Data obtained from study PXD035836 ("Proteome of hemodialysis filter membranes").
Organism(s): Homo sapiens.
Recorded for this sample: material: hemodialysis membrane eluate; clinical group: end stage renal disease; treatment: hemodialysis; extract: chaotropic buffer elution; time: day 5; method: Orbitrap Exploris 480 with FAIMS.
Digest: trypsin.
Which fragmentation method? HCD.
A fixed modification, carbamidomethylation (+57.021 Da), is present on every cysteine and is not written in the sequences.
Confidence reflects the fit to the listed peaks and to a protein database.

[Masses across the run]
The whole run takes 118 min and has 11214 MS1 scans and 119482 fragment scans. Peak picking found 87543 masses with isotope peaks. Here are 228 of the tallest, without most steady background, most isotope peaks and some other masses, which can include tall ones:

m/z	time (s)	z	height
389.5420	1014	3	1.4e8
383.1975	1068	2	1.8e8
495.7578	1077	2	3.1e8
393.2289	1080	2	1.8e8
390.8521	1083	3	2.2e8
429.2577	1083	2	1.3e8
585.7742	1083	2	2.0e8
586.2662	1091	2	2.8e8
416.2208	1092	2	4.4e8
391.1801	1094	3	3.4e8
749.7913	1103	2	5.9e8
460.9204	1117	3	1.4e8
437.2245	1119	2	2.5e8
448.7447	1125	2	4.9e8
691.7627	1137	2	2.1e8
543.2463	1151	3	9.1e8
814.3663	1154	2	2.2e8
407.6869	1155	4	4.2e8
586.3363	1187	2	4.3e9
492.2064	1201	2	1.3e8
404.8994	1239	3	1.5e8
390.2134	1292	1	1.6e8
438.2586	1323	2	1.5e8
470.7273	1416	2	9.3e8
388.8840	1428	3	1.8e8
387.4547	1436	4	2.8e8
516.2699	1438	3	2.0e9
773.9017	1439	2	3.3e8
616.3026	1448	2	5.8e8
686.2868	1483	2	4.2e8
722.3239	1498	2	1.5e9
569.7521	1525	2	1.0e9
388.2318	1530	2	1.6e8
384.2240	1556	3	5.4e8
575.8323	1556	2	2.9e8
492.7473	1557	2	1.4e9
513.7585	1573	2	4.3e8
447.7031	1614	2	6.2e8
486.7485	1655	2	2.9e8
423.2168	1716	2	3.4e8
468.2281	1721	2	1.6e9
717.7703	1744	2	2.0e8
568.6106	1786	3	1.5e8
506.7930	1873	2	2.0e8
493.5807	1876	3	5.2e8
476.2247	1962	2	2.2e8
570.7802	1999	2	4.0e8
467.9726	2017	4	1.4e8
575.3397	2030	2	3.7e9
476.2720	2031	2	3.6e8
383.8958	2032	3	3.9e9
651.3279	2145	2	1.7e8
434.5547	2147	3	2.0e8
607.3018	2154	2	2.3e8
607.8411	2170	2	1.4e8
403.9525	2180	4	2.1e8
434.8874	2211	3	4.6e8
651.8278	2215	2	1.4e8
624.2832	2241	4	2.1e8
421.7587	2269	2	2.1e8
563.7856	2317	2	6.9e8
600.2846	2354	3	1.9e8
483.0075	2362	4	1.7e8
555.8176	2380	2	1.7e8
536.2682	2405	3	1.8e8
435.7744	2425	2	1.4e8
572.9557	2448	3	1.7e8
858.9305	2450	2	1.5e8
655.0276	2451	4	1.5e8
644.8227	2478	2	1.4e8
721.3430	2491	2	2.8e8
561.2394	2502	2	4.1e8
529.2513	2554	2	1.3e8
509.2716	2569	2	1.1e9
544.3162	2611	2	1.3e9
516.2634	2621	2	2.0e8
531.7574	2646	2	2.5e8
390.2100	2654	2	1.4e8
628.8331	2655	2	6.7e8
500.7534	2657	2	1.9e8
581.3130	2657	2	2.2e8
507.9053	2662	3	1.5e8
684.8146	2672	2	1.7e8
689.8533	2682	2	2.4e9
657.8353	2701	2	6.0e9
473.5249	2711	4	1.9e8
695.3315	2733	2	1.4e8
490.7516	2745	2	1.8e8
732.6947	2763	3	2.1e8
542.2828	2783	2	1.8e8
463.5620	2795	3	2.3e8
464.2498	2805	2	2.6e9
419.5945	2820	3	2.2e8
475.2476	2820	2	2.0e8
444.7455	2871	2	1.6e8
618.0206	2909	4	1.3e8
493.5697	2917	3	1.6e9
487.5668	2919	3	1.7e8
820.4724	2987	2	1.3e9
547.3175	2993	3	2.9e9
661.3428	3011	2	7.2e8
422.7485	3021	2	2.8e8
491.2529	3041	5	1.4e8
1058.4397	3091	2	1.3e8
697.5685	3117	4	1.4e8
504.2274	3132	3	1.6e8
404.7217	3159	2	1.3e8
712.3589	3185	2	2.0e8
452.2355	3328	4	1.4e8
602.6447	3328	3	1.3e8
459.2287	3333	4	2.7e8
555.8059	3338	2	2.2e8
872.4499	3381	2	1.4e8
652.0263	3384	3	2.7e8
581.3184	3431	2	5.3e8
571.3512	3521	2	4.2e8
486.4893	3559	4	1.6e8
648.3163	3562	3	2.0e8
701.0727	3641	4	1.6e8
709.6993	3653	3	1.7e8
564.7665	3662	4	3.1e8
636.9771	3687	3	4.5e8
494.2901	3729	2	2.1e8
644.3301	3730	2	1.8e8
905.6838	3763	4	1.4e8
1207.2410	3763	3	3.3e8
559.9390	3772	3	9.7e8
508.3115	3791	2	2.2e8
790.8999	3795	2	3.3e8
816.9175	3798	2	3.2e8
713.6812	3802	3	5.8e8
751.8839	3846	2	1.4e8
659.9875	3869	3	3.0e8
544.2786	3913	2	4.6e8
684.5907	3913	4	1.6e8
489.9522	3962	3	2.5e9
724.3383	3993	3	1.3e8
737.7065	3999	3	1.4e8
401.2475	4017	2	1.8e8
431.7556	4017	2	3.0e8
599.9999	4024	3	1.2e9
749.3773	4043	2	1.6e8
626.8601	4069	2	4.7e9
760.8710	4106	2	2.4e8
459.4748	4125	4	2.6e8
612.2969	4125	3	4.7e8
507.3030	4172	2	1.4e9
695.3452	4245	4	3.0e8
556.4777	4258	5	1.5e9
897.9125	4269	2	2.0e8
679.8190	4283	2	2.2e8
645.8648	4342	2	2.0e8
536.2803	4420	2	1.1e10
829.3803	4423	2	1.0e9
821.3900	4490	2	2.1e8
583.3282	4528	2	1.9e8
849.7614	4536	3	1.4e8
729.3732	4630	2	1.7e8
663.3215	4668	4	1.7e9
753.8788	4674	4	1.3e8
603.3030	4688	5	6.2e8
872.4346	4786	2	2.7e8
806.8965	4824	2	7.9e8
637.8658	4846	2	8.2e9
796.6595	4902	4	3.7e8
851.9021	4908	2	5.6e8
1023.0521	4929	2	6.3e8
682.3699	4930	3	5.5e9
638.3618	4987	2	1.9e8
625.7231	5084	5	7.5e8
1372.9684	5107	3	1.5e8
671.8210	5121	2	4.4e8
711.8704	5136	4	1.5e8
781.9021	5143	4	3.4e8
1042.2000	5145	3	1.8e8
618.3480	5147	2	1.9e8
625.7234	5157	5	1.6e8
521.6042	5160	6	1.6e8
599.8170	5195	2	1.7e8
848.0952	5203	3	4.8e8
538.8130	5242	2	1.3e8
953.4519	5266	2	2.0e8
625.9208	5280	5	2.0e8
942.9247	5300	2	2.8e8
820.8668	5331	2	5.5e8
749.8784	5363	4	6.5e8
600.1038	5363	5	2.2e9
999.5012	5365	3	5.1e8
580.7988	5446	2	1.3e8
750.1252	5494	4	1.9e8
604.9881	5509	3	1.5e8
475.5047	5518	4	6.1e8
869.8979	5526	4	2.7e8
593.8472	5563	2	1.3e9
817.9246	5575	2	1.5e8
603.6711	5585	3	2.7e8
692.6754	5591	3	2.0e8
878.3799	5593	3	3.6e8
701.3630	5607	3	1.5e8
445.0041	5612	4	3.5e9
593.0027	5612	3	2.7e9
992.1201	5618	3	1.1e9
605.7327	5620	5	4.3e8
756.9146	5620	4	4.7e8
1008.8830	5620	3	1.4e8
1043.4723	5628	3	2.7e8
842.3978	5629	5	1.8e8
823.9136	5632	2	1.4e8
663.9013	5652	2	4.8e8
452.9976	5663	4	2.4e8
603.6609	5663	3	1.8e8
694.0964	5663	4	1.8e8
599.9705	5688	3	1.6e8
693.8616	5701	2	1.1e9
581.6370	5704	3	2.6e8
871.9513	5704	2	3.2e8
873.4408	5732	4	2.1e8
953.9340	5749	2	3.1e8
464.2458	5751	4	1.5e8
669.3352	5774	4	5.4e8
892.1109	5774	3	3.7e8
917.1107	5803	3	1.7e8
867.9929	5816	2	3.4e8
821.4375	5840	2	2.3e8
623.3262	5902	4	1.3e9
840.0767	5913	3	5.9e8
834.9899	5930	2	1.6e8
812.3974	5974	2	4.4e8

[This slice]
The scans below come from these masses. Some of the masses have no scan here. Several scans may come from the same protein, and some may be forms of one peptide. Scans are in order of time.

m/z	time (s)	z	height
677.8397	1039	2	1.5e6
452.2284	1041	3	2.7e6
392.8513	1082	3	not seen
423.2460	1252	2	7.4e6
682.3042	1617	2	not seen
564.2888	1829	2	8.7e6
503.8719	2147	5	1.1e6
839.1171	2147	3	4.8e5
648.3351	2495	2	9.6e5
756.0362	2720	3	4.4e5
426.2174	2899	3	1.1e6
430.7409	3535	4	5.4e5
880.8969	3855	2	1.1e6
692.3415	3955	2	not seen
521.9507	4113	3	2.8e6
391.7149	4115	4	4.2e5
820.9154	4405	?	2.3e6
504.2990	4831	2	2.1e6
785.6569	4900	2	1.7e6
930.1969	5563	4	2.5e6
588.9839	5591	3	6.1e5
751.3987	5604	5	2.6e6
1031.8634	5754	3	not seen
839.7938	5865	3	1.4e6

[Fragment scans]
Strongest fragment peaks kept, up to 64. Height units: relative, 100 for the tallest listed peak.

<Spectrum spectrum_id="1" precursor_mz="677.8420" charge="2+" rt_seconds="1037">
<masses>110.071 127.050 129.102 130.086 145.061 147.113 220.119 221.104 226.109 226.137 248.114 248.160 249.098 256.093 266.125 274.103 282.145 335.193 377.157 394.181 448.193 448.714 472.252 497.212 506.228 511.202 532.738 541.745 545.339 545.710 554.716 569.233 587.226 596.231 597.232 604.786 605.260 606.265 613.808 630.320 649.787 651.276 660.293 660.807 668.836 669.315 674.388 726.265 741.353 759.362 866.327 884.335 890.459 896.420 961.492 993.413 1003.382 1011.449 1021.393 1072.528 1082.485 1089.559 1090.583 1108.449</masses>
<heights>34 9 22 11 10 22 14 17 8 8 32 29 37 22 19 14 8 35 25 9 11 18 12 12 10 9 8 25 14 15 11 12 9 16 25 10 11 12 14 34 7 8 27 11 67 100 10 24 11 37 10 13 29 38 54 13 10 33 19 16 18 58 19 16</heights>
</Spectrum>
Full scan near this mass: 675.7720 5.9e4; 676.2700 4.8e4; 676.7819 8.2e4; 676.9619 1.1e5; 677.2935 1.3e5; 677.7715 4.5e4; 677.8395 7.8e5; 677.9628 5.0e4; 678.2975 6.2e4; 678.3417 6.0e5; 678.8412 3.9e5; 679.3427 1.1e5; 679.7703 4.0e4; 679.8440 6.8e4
ID: QHQASEEIREK 99%
What each peak is:
m/z 147.113: y1
m/z 545.339: y4
m/z 674.388: y5
m/z 890.459: y7
m/z 961.492: y8
m/z 1089.559: y9
m/z 613.808: y10++
m/z 266.125: b2
m/z 394.181: b3
m/z 604.786: b10++
m/z 129.102: y1-H2O
m/z 130.086: y1-NH3
m/z 472.252: y8-H2O++
m/z 1072.528: y9-NH3
m/z 248.114: b2-H2O
m/z 249.098: b2-NH3
m/z 377.157: b3-NH3
m/z 448.193: b4-NH3
m/z 668.836: parent-H2O++
m/z 669.315: parent-NH3++
m/z 110.071: imm(H)

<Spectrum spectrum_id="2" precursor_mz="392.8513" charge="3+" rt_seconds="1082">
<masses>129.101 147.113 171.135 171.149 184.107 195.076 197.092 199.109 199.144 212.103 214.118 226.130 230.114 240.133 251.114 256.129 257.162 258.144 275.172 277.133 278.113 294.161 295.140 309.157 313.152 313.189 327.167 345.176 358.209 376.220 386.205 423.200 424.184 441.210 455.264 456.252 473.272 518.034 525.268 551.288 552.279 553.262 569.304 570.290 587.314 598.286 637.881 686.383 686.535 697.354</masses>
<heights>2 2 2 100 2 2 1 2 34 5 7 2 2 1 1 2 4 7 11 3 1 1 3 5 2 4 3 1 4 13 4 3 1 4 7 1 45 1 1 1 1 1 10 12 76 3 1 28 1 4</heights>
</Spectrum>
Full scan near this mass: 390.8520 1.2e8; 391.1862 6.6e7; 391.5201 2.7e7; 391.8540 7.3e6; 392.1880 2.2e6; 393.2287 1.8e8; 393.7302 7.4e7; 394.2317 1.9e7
ID: KEQEEEEQK 30%
What each peak is:
m/z 147.113: y1
m/z 275.172: y2
m/z 258.144: b2
m/z 386.205: b3
m/z 129.101: y1-H2O
m/z 257.162: y2-H2O
m/z 240.133: b2-H2O
m/z 358.209: a3

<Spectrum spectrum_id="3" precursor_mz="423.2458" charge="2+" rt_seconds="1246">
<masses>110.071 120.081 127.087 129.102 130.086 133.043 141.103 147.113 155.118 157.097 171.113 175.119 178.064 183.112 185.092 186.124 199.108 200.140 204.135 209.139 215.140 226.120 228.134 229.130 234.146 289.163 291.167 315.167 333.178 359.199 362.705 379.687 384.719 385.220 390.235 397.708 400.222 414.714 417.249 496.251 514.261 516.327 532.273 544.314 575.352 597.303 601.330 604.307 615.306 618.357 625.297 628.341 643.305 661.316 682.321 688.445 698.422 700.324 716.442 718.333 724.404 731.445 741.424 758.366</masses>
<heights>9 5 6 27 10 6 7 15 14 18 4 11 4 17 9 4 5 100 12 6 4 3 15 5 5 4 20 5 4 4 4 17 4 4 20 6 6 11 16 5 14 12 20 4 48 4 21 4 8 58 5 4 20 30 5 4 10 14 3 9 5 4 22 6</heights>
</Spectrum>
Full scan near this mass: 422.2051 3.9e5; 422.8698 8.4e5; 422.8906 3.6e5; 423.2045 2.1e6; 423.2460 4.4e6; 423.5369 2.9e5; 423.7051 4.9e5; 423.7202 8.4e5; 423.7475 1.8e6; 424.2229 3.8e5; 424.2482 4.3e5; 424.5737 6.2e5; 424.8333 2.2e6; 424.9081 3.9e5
ID: unknown

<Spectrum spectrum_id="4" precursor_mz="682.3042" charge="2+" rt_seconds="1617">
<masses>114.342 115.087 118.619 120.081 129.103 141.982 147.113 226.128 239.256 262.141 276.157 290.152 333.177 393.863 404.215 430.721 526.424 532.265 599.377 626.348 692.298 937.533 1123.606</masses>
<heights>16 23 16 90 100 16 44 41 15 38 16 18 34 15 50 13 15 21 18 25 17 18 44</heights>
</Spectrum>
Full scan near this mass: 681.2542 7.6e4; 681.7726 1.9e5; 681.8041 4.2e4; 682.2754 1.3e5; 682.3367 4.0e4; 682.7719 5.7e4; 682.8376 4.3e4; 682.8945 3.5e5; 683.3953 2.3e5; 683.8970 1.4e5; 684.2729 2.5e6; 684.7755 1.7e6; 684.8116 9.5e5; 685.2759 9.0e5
ID: no reliable match

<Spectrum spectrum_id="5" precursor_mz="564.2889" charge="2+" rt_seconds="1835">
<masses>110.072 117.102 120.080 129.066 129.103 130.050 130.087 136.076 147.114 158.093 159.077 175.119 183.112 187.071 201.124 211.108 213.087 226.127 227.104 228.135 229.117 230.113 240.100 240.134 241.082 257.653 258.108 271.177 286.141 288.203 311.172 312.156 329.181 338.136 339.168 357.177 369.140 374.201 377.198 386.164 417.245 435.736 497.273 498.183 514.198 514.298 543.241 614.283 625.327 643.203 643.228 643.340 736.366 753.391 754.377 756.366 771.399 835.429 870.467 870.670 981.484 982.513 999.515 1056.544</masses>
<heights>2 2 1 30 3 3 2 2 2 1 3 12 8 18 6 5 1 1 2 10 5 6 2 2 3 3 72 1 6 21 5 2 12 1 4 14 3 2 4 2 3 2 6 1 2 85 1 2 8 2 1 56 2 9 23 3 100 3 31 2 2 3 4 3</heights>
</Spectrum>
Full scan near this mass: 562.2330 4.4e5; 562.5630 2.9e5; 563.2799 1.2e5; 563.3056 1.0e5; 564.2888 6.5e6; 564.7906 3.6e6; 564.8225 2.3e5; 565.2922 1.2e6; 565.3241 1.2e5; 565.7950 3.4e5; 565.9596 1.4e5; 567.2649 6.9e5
ID: AGEVQEPELR 99%
What each peak is:
m/z 175.119: y1
m/z 288.203: y2
m/z 417.245: y3
m/z 514.298: y4
m/z 643.340: y5
m/z 771.399: y6
m/z 870.467: y7
m/z 435.736: y7++
m/z 999.515: y8
m/z 129.066: b2
m/z 258.108: b3
m/z 357.177: b4
m/z 614.283: b6
m/z 158.093: y1-NH3
m/z 271.177: y2-NH3
m/z 497.273: y4-NH3
m/z 625.327: y5-H2O
m/z 753.391: y6-H2O
m/z 754.377: y6-NH3
m/z 377.198: y6-H2O++
m/z 240.100: b3-H2O
m/z 339.168: b4-H2O
m/z 230.113: a3
m/z 329.181: a4
m/z 159.077: internal GE-CO
m/z 187.071: internal GE
m/z 201.124: internal EV-CO
m/z 211.108: internal EV-H2O
m/z 227.104: internal EP
m/z 228.135: internal VQ
m/z 229.117: internal EV
m/z 286.141: internal GEV

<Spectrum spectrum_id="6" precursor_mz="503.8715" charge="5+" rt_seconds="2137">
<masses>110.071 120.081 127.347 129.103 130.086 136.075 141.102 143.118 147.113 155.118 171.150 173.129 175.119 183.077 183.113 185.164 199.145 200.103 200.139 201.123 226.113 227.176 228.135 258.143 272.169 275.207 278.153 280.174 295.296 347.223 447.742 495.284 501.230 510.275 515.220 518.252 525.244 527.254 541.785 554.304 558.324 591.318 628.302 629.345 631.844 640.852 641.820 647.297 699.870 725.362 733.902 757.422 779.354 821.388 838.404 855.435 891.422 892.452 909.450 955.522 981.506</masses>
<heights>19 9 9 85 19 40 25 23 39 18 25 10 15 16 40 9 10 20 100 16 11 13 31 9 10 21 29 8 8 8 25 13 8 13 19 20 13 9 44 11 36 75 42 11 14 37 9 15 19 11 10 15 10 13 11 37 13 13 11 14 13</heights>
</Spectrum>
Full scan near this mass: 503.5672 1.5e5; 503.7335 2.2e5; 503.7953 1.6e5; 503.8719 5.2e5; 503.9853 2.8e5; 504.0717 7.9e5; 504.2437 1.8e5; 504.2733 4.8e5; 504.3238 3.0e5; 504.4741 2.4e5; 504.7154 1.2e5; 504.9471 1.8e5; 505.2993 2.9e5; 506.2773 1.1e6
ID: NILDRQDPPSVVVTSHQAPGEKK 99%
What each peak is:
m/z 147.113: y1
m/z 275.207: y2
m/z 558.324: y5
m/z 757.422: y7
m/z 447.742: y8++
m/z 981.506: y9
m/z 541.785: y10++
m/z 591.318: y11++
m/z 640.852: y12++
m/z 733.902: y14++
m/z 554.304: y16+++
m/z 228.135: b2
m/z 855.435: b7
m/z 129.103: y1-H2O
m/z 130.086: y1-NH3
m/z 631.844: y12-H2O++
m/z 838.404: b7-NH3
m/z 200.139: a2
m/z 171.150: internal VV-CO
m/z 173.129: internal VT-CO
m/z 183.113: internal VT-H2O
m/z 199.145: internal VV
m/z 200.103: internal QA
m/z 201.123: internal VT
m/z 227.176: internal IL
m/z 258.143: internal EK
m/z 515.220: internal DRQD
m/z 110.071: imm(H)

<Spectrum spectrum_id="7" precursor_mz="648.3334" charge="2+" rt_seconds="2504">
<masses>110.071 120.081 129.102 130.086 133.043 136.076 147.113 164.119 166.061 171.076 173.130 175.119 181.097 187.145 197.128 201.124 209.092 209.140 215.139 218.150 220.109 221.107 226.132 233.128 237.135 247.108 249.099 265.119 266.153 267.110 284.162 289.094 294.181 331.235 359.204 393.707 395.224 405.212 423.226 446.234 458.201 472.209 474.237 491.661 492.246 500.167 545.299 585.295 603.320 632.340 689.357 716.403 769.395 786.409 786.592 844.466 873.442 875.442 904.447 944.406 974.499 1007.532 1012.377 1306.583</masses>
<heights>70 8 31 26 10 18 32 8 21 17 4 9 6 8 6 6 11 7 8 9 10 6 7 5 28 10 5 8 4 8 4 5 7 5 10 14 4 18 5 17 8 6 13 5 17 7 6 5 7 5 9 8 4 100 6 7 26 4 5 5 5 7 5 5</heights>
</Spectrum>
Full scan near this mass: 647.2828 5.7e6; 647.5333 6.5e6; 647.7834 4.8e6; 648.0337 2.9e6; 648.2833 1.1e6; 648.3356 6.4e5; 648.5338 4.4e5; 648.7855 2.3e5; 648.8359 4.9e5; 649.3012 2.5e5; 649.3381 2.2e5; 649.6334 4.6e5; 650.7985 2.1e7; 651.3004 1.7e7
ID: (pyro)-QPLTSPGSVSPSR 99%
What each peak is:
m/z 175.119: y1
m/z 359.204: y3
m/z 446.234: y4
m/z 545.299: y5
m/z 632.340: y6
m/z 689.357: y7
m/z 786.409: y8
m/z 393.707: y8++
m/z 873.442: y9
m/z 974.499: y10
m/z 209.092: b2
m/z 423.226: b4
m/z 769.395: y8-NH3
m/z 405.212: b4-H2O
m/z 492.246: b5-H2O
m/z 181.097: a2
m/z 294.181: a3
m/z 284.162: internal VSP

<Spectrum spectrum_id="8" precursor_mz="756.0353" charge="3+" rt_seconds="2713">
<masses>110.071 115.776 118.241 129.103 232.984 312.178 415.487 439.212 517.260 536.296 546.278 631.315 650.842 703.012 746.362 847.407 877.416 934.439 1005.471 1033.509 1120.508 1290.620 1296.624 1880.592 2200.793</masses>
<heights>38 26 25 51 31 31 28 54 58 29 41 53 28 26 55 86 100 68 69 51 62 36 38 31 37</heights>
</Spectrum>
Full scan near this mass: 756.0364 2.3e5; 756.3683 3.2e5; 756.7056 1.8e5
ID: HRELPEDVGLDASTAESFHR 99%
What each peak is:
m/z 312.178: y2
m/z 546.278: y4
m/z 746.362: y6
m/z 847.407: y7
m/z 934.439: y8
m/z 1005.471: y9
m/z 1120.508: y10
m/z 1290.620: y12
m/z 536.296: b4
m/z 877.416: b7
m/z 439.212: b7++
m/z 1033.509: b9
m/z 517.260: b9++
m/z 631.315: b11++
m/z 110.071: imm(H)

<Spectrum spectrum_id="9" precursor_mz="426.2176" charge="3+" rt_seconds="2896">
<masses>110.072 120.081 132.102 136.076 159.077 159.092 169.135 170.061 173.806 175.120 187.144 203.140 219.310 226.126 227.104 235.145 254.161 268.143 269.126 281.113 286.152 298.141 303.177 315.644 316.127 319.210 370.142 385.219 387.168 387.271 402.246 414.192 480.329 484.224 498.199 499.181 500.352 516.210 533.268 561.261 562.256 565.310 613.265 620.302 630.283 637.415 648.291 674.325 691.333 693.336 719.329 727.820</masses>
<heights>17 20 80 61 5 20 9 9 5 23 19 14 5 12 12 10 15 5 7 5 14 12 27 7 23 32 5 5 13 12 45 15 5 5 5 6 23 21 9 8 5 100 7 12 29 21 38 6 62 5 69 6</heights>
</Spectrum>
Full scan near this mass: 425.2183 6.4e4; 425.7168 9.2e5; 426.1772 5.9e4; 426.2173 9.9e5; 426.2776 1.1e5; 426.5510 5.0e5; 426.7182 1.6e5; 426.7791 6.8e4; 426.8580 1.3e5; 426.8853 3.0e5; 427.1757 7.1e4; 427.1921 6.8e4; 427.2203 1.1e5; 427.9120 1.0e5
ID: WEAEPVYVQR 99%
What each peak is:
m/z 175.120: y1
m/z 303.177: y2
m/z 402.246: y3
m/z 565.310: y4
m/z 316.127: b2
m/z 387.168: b3
m/z 516.210: b4
m/z 613.265: b5
m/z 286.152: y2-NH3
m/z 385.219: y3-NH3
m/z 498.199: b4-H2O
m/z 298.141: internal AEP
m/z 136.076: imm(Y)
m/z 159.092: imm(W)

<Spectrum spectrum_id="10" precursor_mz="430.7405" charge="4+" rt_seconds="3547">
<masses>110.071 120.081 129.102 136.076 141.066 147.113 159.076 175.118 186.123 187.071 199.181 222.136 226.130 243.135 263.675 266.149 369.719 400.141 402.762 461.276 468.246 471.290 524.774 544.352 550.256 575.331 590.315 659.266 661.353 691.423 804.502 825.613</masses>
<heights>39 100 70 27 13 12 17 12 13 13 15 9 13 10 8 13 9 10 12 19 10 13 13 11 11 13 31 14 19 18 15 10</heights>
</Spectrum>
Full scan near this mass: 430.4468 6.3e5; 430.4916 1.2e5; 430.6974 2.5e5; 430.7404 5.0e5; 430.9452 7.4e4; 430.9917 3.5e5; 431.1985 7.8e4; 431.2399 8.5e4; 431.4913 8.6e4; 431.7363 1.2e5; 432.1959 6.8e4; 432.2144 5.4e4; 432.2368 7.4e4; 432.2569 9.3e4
ID: KLENMYHLFQLKR 90%
What each peak is:
m/z 175.118: y1
m/z 544.352: y4
m/z 691.423: y5
m/z 804.502: y6
m/z 402.762: y6++
m/z 471.290: y7++
m/z 468.246: b4-NH3
m/z 243.135: internal LE
m/z 110.071: imm(H)
m/z 120.081: imm(F)
m/z 136.076: imm(Y)

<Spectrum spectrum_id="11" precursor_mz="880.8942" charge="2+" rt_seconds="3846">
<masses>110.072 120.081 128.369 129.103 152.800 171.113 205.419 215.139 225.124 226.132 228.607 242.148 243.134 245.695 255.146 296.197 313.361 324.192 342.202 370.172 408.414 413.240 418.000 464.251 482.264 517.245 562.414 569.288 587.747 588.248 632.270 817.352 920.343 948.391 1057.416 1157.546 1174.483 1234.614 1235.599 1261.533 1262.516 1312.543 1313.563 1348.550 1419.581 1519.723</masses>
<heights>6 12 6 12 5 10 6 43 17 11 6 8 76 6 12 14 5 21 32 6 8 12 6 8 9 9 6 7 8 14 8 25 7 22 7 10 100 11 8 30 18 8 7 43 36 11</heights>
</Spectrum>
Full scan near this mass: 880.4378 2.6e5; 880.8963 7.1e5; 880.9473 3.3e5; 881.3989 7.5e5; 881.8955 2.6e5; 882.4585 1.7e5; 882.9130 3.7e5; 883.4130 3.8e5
ID: ELVASSPEMGQDFDHV 99%
What each peak is:
m/z 255.146: y2
m/z 370.172: y3
m/z 517.245: y4
m/z 632.270: y5
m/z 817.352: y7
m/z 948.391: y8
m/z 1174.483: y10
m/z 587.747: y10++
m/z 1348.550: y12
m/z 1419.581: y13
m/z 243.134: b2
m/z 342.202: b3
m/z 413.240: b4
m/z 225.124: b2-H2O
m/z 324.192: b3-H2O
m/z 482.264: b5-H2O
m/z 215.139: a2
m/z 171.113: internal VA
m/z 110.072: imm(H)
m/z 120.081: imm(F)

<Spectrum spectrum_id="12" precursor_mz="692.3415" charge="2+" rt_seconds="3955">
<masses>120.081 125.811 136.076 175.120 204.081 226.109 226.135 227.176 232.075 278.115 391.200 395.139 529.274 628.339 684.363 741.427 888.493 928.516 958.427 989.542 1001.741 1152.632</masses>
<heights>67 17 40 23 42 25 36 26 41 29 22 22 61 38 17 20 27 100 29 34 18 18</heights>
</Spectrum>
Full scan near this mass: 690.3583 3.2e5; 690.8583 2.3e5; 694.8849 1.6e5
ID: CAYTFLVPEQR 99%
What each peak is:
m/z 175.120: y1
m/z 529.274: y4
m/z 628.339: y5
m/z 741.427: y6
m/z 888.493: y7
m/z 989.542: y8
m/z 232.075: b2
m/z 395.139: b3
m/z 204.081: a2
m/z 120.081: imm(F)
m/z 136.076: imm(Y)

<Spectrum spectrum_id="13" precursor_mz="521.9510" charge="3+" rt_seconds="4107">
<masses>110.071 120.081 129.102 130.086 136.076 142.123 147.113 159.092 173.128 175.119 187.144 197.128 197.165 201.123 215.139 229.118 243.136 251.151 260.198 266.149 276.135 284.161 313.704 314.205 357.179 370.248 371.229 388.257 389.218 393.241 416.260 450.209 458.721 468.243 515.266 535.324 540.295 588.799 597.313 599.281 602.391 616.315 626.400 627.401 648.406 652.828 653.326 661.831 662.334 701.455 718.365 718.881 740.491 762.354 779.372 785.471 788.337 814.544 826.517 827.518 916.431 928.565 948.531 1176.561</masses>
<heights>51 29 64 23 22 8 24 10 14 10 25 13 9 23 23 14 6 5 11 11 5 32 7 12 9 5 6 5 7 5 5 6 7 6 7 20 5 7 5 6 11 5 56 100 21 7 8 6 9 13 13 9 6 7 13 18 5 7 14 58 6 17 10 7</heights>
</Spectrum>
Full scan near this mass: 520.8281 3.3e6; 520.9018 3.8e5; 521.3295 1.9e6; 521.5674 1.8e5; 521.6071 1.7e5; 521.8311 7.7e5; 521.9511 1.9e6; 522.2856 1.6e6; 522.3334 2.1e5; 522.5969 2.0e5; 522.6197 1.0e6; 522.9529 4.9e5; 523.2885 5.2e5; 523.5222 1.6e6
Compared with scan 10, this peptide measures about 156.10 Da lighter. Shifted by that mass, divided by the ion's charge: that scan's y4 to 388.257 (y3 here), y5 to 535.324 (y4 here), y6 to 648.406 (y5 here), y7++ to 393.241 (y6++ here).
ID: KLENMYHLFQLK 99%
What each peak is:
m/z 147.113: y1
m/z 260.198: y2
m/z 388.257: y3
m/z 535.324: y4
m/z 648.406: y5
m/z 785.471: y6
m/z 393.241: y6++
m/z 948.531: y7
m/z 540.295: y8++
m/z 597.313: y9++
m/z 661.831: y10++
m/z 718.365: y11++
m/z 371.229: b3
m/z 243.136: b4++
m/z 616.315: b5
m/z 779.372: b6
m/z 916.431: b7
m/z 458.721: b7++
m/z 515.266: b8++
m/z 588.799: b9++
m/z 652.828: b10++
m/z 129.102: y1-H2O
m/z 130.086: y1-NH3
m/z 370.248: y3-H2O
m/z 653.326: y10-NH3++
m/z 468.243: b4-NH3
m/z 599.281: b5-NH3
m/z 762.354: b6-NH3
m/z 450.209: b7-NH3++
m/z 357.179: internal LEN
m/z 389.218: internal LFQ
m/z 110.071: imm(H)
m/z 120.081: imm(F)
m/z 136.076: imm(Y)
m/z 662.334: y10++ M+1

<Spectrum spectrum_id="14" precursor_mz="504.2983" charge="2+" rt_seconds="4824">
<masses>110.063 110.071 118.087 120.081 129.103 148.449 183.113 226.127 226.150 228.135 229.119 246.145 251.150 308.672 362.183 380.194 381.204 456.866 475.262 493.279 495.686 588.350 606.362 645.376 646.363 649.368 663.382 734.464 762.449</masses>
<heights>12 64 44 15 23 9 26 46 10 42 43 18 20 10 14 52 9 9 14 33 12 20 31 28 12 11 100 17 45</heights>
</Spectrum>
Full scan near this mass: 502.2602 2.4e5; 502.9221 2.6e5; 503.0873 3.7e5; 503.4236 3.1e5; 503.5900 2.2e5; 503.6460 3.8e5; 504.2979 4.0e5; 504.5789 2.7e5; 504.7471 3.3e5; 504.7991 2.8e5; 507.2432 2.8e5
ID: ELHLLGVQV 99%
What each peak is:
m/z 118.087: y1
m/z 246.145: y2
m/z 380.194: b3
m/z 493.279: b4
m/z 606.362: b5
m/z 663.382: b6
m/z 762.449: b7
m/z 228.135: y2-H2O
m/z 229.119: y2-NH3
m/z 362.183: b3-H2O
m/z 475.262: b4-H2O
m/z 588.350: b5-H2O
m/z 645.376: b6-H2O
m/z 251.150: internal LH
m/z 110.071: imm(H)

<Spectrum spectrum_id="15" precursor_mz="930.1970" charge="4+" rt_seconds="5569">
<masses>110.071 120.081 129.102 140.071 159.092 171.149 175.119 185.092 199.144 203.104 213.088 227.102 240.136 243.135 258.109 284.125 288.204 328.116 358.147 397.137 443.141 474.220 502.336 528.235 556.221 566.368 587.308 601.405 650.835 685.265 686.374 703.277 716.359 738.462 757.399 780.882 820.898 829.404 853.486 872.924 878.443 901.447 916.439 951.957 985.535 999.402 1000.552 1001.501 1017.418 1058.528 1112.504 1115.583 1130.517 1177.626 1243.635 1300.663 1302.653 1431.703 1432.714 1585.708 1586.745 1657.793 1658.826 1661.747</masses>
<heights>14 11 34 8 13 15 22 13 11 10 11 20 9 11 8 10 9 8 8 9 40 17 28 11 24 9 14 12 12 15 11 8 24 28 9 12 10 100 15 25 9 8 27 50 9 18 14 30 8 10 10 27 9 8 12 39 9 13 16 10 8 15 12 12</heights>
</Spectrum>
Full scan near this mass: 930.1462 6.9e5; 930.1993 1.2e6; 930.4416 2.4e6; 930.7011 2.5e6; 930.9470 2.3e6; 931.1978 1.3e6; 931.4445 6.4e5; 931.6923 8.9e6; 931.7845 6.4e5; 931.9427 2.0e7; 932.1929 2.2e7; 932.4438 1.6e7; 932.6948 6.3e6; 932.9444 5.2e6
ID: ETDDLEQWISEKELVASSPEMGQDFDHVTLLR 99%
What each peak is:
m/z 175.119: y1
m/z 288.204: y2
m/z 502.336: y4
m/z 601.405: y5
m/z 738.462: y6
m/z 853.486: y7
m/z 1000.552: y8
m/z 1115.583: y9
m/z 1243.635: y10
m/z 1300.663: y11
m/z 650.835: y11++
m/z 1431.703: y12
m/z 716.359: y12++
m/z 780.882: y13++
m/z 1657.793: y14
m/z 829.404: y14++
m/z 872.924: y15++
m/z 916.439: y16++
m/z 951.957: y17++
m/z 1001.501: y18++
m/z 703.277: b6
m/z 1017.418: b8
m/z 1130.517: b9
m/z 820.898: y14-NH3++
m/z 213.088: b2-H2O
m/z 328.116: b3-H2O
m/z 443.141: b4-H2O
m/z 556.221: b5-H2O
m/z 685.265: b6-H2O
m/z 999.402: b8-H2O
m/z 1112.504: b9-H2O
m/z 1585.708: b13-H2O
m/z 203.104: a2
m/z 185.092: internal SP
m/z 227.102: internal PE
m/z 243.135: internal LE
m/z 258.109: internal EQ
m/z 474.220: internal SEKE
m/z 110.071: imm(H)
m/z 120.081: imm(F)
m/z 159.092: imm(W)
m/z 1432.714: y12 M+1

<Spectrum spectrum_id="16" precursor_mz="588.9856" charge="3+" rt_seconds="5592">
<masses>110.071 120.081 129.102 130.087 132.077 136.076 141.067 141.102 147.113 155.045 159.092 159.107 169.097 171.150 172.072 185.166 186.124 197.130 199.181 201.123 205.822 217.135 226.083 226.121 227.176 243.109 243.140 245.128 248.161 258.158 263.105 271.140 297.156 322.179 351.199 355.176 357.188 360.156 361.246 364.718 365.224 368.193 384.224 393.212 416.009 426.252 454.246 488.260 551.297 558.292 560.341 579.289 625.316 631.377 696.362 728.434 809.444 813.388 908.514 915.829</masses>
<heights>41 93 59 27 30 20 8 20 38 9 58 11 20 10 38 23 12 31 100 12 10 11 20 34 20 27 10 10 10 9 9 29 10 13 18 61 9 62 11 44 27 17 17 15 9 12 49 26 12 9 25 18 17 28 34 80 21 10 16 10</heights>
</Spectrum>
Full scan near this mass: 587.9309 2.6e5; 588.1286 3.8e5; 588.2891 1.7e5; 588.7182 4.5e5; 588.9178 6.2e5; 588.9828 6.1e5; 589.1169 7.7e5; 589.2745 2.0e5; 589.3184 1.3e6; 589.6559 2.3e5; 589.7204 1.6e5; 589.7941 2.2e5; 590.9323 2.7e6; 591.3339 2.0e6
ID: (pyro)-EIPAWVPFDPAAQITK 60%
What each peak is:
m/z 147.113: y1
m/z 248.161: y2
m/z 361.246: y3
m/z 560.341: y5
m/z 631.377: y6
m/z 728.434: y7
m/z 364.718: y7++
m/z 322.179: b3
m/z 393.212: b4
m/z 579.289: b5
m/z 129.102: y1-H2O
m/z 130.087: y1-NH3
m/z 197.130: a2
m/z 551.297: a5
m/z 271.140: internal AAQ
m/z 355.176: internal PAW
m/z 360.156: internal PFD
m/z 368.193: internal PAAQ
m/z 384.224: internal AAQI
m/z 454.246: internal PAWV
m/z 120.081: imm(F)
m/z 159.092: imm(W)

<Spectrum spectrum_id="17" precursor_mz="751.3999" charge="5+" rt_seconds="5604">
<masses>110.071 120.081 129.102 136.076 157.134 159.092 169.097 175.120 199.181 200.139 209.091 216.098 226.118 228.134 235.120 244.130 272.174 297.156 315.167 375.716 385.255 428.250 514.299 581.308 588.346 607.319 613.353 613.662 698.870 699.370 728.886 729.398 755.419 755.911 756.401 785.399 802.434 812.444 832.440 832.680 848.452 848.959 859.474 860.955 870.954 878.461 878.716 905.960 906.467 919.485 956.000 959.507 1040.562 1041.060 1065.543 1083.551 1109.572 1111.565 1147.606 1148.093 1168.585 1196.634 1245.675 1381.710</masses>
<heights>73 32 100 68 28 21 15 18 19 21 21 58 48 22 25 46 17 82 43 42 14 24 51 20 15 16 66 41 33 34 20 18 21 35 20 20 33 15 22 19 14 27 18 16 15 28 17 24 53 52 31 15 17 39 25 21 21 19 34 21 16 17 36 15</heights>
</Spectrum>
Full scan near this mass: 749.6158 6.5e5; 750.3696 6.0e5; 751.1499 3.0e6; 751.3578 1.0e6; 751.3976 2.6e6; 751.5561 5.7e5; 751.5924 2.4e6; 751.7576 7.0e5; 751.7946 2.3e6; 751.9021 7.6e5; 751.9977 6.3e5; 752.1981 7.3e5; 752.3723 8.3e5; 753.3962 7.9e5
ID: DKAILDIERPDLMIYEPHFTYSLLEHVELPR 90%
What each peak is:
m/z 175.120: y1
m/z 272.174: y2
m/z 385.255: y3
m/z 514.299: y4
m/z 375.716: y6++
m/z 728.886: y12++
m/z 802.434: y13++
m/z 870.954: y14++
m/z 919.485: y15++
m/z 1065.543: y17++
m/z 244.130: b2
m/z 315.167: b3
m/z 428.250: b4
m/z 755.911: b13++
m/z 812.444: b14++
m/z 226.118: b2-H2O
m/z 297.156: b3-H2O
m/z 110.071: imm(H)
m/z 120.081: imm(F)
m/z 136.076: imm(Y)

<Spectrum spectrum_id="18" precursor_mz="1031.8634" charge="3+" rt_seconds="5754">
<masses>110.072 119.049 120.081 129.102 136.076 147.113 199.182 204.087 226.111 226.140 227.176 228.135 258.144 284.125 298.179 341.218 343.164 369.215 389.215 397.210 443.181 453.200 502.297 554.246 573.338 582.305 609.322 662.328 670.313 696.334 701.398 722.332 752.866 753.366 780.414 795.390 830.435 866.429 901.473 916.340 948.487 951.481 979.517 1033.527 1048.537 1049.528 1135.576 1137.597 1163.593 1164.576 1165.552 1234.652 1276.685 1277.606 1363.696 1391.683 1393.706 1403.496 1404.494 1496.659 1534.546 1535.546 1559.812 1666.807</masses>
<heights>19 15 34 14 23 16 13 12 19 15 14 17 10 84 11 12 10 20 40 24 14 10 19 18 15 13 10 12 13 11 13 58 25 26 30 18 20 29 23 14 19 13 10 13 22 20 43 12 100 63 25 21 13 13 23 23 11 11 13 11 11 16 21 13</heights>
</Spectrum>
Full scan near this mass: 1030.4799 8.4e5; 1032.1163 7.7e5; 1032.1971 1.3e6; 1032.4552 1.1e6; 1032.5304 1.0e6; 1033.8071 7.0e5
ID: LIPPEETPAPETDINLEVSFAEQALNQK 99%
What each peak is:
m/z 147.113: y1
m/z 389.215: y3
m/z 502.297: y4
m/z 573.338: y5
m/z 701.398: y6
m/z 830.435: y7
m/z 901.473: y8
m/z 1048.537: y9
m/z 1135.576: y10
m/z 1234.652: y11
m/z 1363.696: y12
m/z 227.176: b2
m/z 780.414: b7
m/z 948.487: b9
m/z 129.102: y1-H2O
m/z 258.144: y2-NH3
m/z 609.322: y11-NH3++
m/z 951.481: y17-H2O++
m/z 199.182: a2
m/z 341.218: internal INL
m/z 343.164: internal DIN
m/z 443.181: internal PETD
m/z 453.200: internal PPEE
m/z 554.246: internal PPEET
m/z 120.081: imm(F)

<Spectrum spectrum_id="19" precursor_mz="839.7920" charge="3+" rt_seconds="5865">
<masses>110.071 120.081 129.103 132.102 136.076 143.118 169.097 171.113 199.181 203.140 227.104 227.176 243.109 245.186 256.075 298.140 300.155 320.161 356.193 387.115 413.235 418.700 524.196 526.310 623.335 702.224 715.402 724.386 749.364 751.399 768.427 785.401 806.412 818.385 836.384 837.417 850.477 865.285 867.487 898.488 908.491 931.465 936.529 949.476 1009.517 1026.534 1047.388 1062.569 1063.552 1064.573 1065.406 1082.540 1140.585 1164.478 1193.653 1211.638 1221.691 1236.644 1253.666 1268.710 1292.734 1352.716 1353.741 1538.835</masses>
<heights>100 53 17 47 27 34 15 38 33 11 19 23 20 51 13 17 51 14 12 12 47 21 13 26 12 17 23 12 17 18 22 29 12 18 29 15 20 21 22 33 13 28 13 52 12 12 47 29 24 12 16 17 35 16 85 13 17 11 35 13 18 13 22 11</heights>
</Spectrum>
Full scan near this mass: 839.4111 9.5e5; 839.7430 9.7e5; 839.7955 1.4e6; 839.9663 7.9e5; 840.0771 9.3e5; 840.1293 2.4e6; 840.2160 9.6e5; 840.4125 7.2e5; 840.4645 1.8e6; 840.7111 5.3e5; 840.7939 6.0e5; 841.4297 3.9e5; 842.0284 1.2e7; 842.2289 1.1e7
ID: GIEILNQVQESLPELSNHASILI 90%
What each peak is:
m/z 132.102: y1
m/z 245.186: y2
m/z 1193.653: y11
m/z 171.113: b2
m/z 300.155: b3
m/z 413.235: b4
m/z 768.427: b7
m/z 867.487: b8
m/z 1211.638: b11
m/z 227.176: y2-H2O
m/z 623.335: b6-NH3
m/z 751.399: b7-NH3
m/z 850.477: b8-NH3
m/z 143.118: a2
m/z 356.193: internal LNQ
m/z 110.071: imm(H)

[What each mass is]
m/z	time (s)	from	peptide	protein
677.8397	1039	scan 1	QHQASEEIREK	SPTB
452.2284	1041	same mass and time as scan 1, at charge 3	QHQASEEIREK	SPTB
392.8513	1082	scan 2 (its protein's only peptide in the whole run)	KEQEEEEQK (only a guess)	ACIN1 (or a close relative), if the peptide is right (rests on one peptide)
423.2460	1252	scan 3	unknown	-
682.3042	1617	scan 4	unknown	-
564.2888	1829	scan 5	AGEVQEPELR	AZGP1
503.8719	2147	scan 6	NILDRQDPPSVVVTSHQAPGEKK	AZGP1
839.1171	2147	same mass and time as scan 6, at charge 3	NILDRQDPPSVVVTSHQAPGEKK	AZGP1
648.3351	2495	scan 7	(pyro)-QPLTSPGSVSPSR	DMTN
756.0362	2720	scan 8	HRELPEDVGLDASTAESFHR	SPTB
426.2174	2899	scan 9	WEAEPVYVQR	AZGP1
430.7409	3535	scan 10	KLENMYHLFQLKR	SPTB
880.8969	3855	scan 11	ELVASSPEMGQDFDHV	SPTB
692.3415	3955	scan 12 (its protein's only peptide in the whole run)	CAYTFLVPEQR	ANGPTL1 (rests on one peptide)
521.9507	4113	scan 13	KLENMYHLFQLK	SPTB
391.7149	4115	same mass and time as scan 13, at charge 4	KLENMYHLFQLK	SPTB
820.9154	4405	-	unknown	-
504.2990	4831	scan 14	ELHLLGVQV	SPTB
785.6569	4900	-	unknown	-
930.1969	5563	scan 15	ETDDLEQWISEKELVASSPEMGQDFDHVTLLR	SPTB
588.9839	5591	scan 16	(pyro)-EIPAWVPFDPAAQITK (uncertain)	AZGP1, if the peptide is right
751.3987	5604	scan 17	DKAILDIERPDLMIYEPHFTYSLLEHVELPR	DMTN
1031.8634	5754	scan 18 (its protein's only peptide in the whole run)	LIPPEETPAPETDINLEVSFAEQALNQK	ARHGAP18 (rests on one peptide)
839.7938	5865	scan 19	GIEILNQVQESLPELSNHASILI	ITIH1

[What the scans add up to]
- Scans 1, 8, 10, 11, 13, 14 and 15: 7 peptides of Spectrin beta chain, erythrocytic (SPTB, P11277). These scans cover residues 1685-1729, 1817-1836, 1844-1852 and 1973-1983 of its 2137 residues.
- Scans 5, 6 and 9: 3 peptides of Zinc-alpha-2-glycoprotein (AZGP1, P25311). These scans cover residues 168-177, 199-221 and 242-251 of its 298 residues. Scan 16 may belong here too.
- Scans 7 and 17: 2 peptides of Dematin (DMTN, Q08495). These scans cover residues 7-19 and 50-80 of its 405 residues.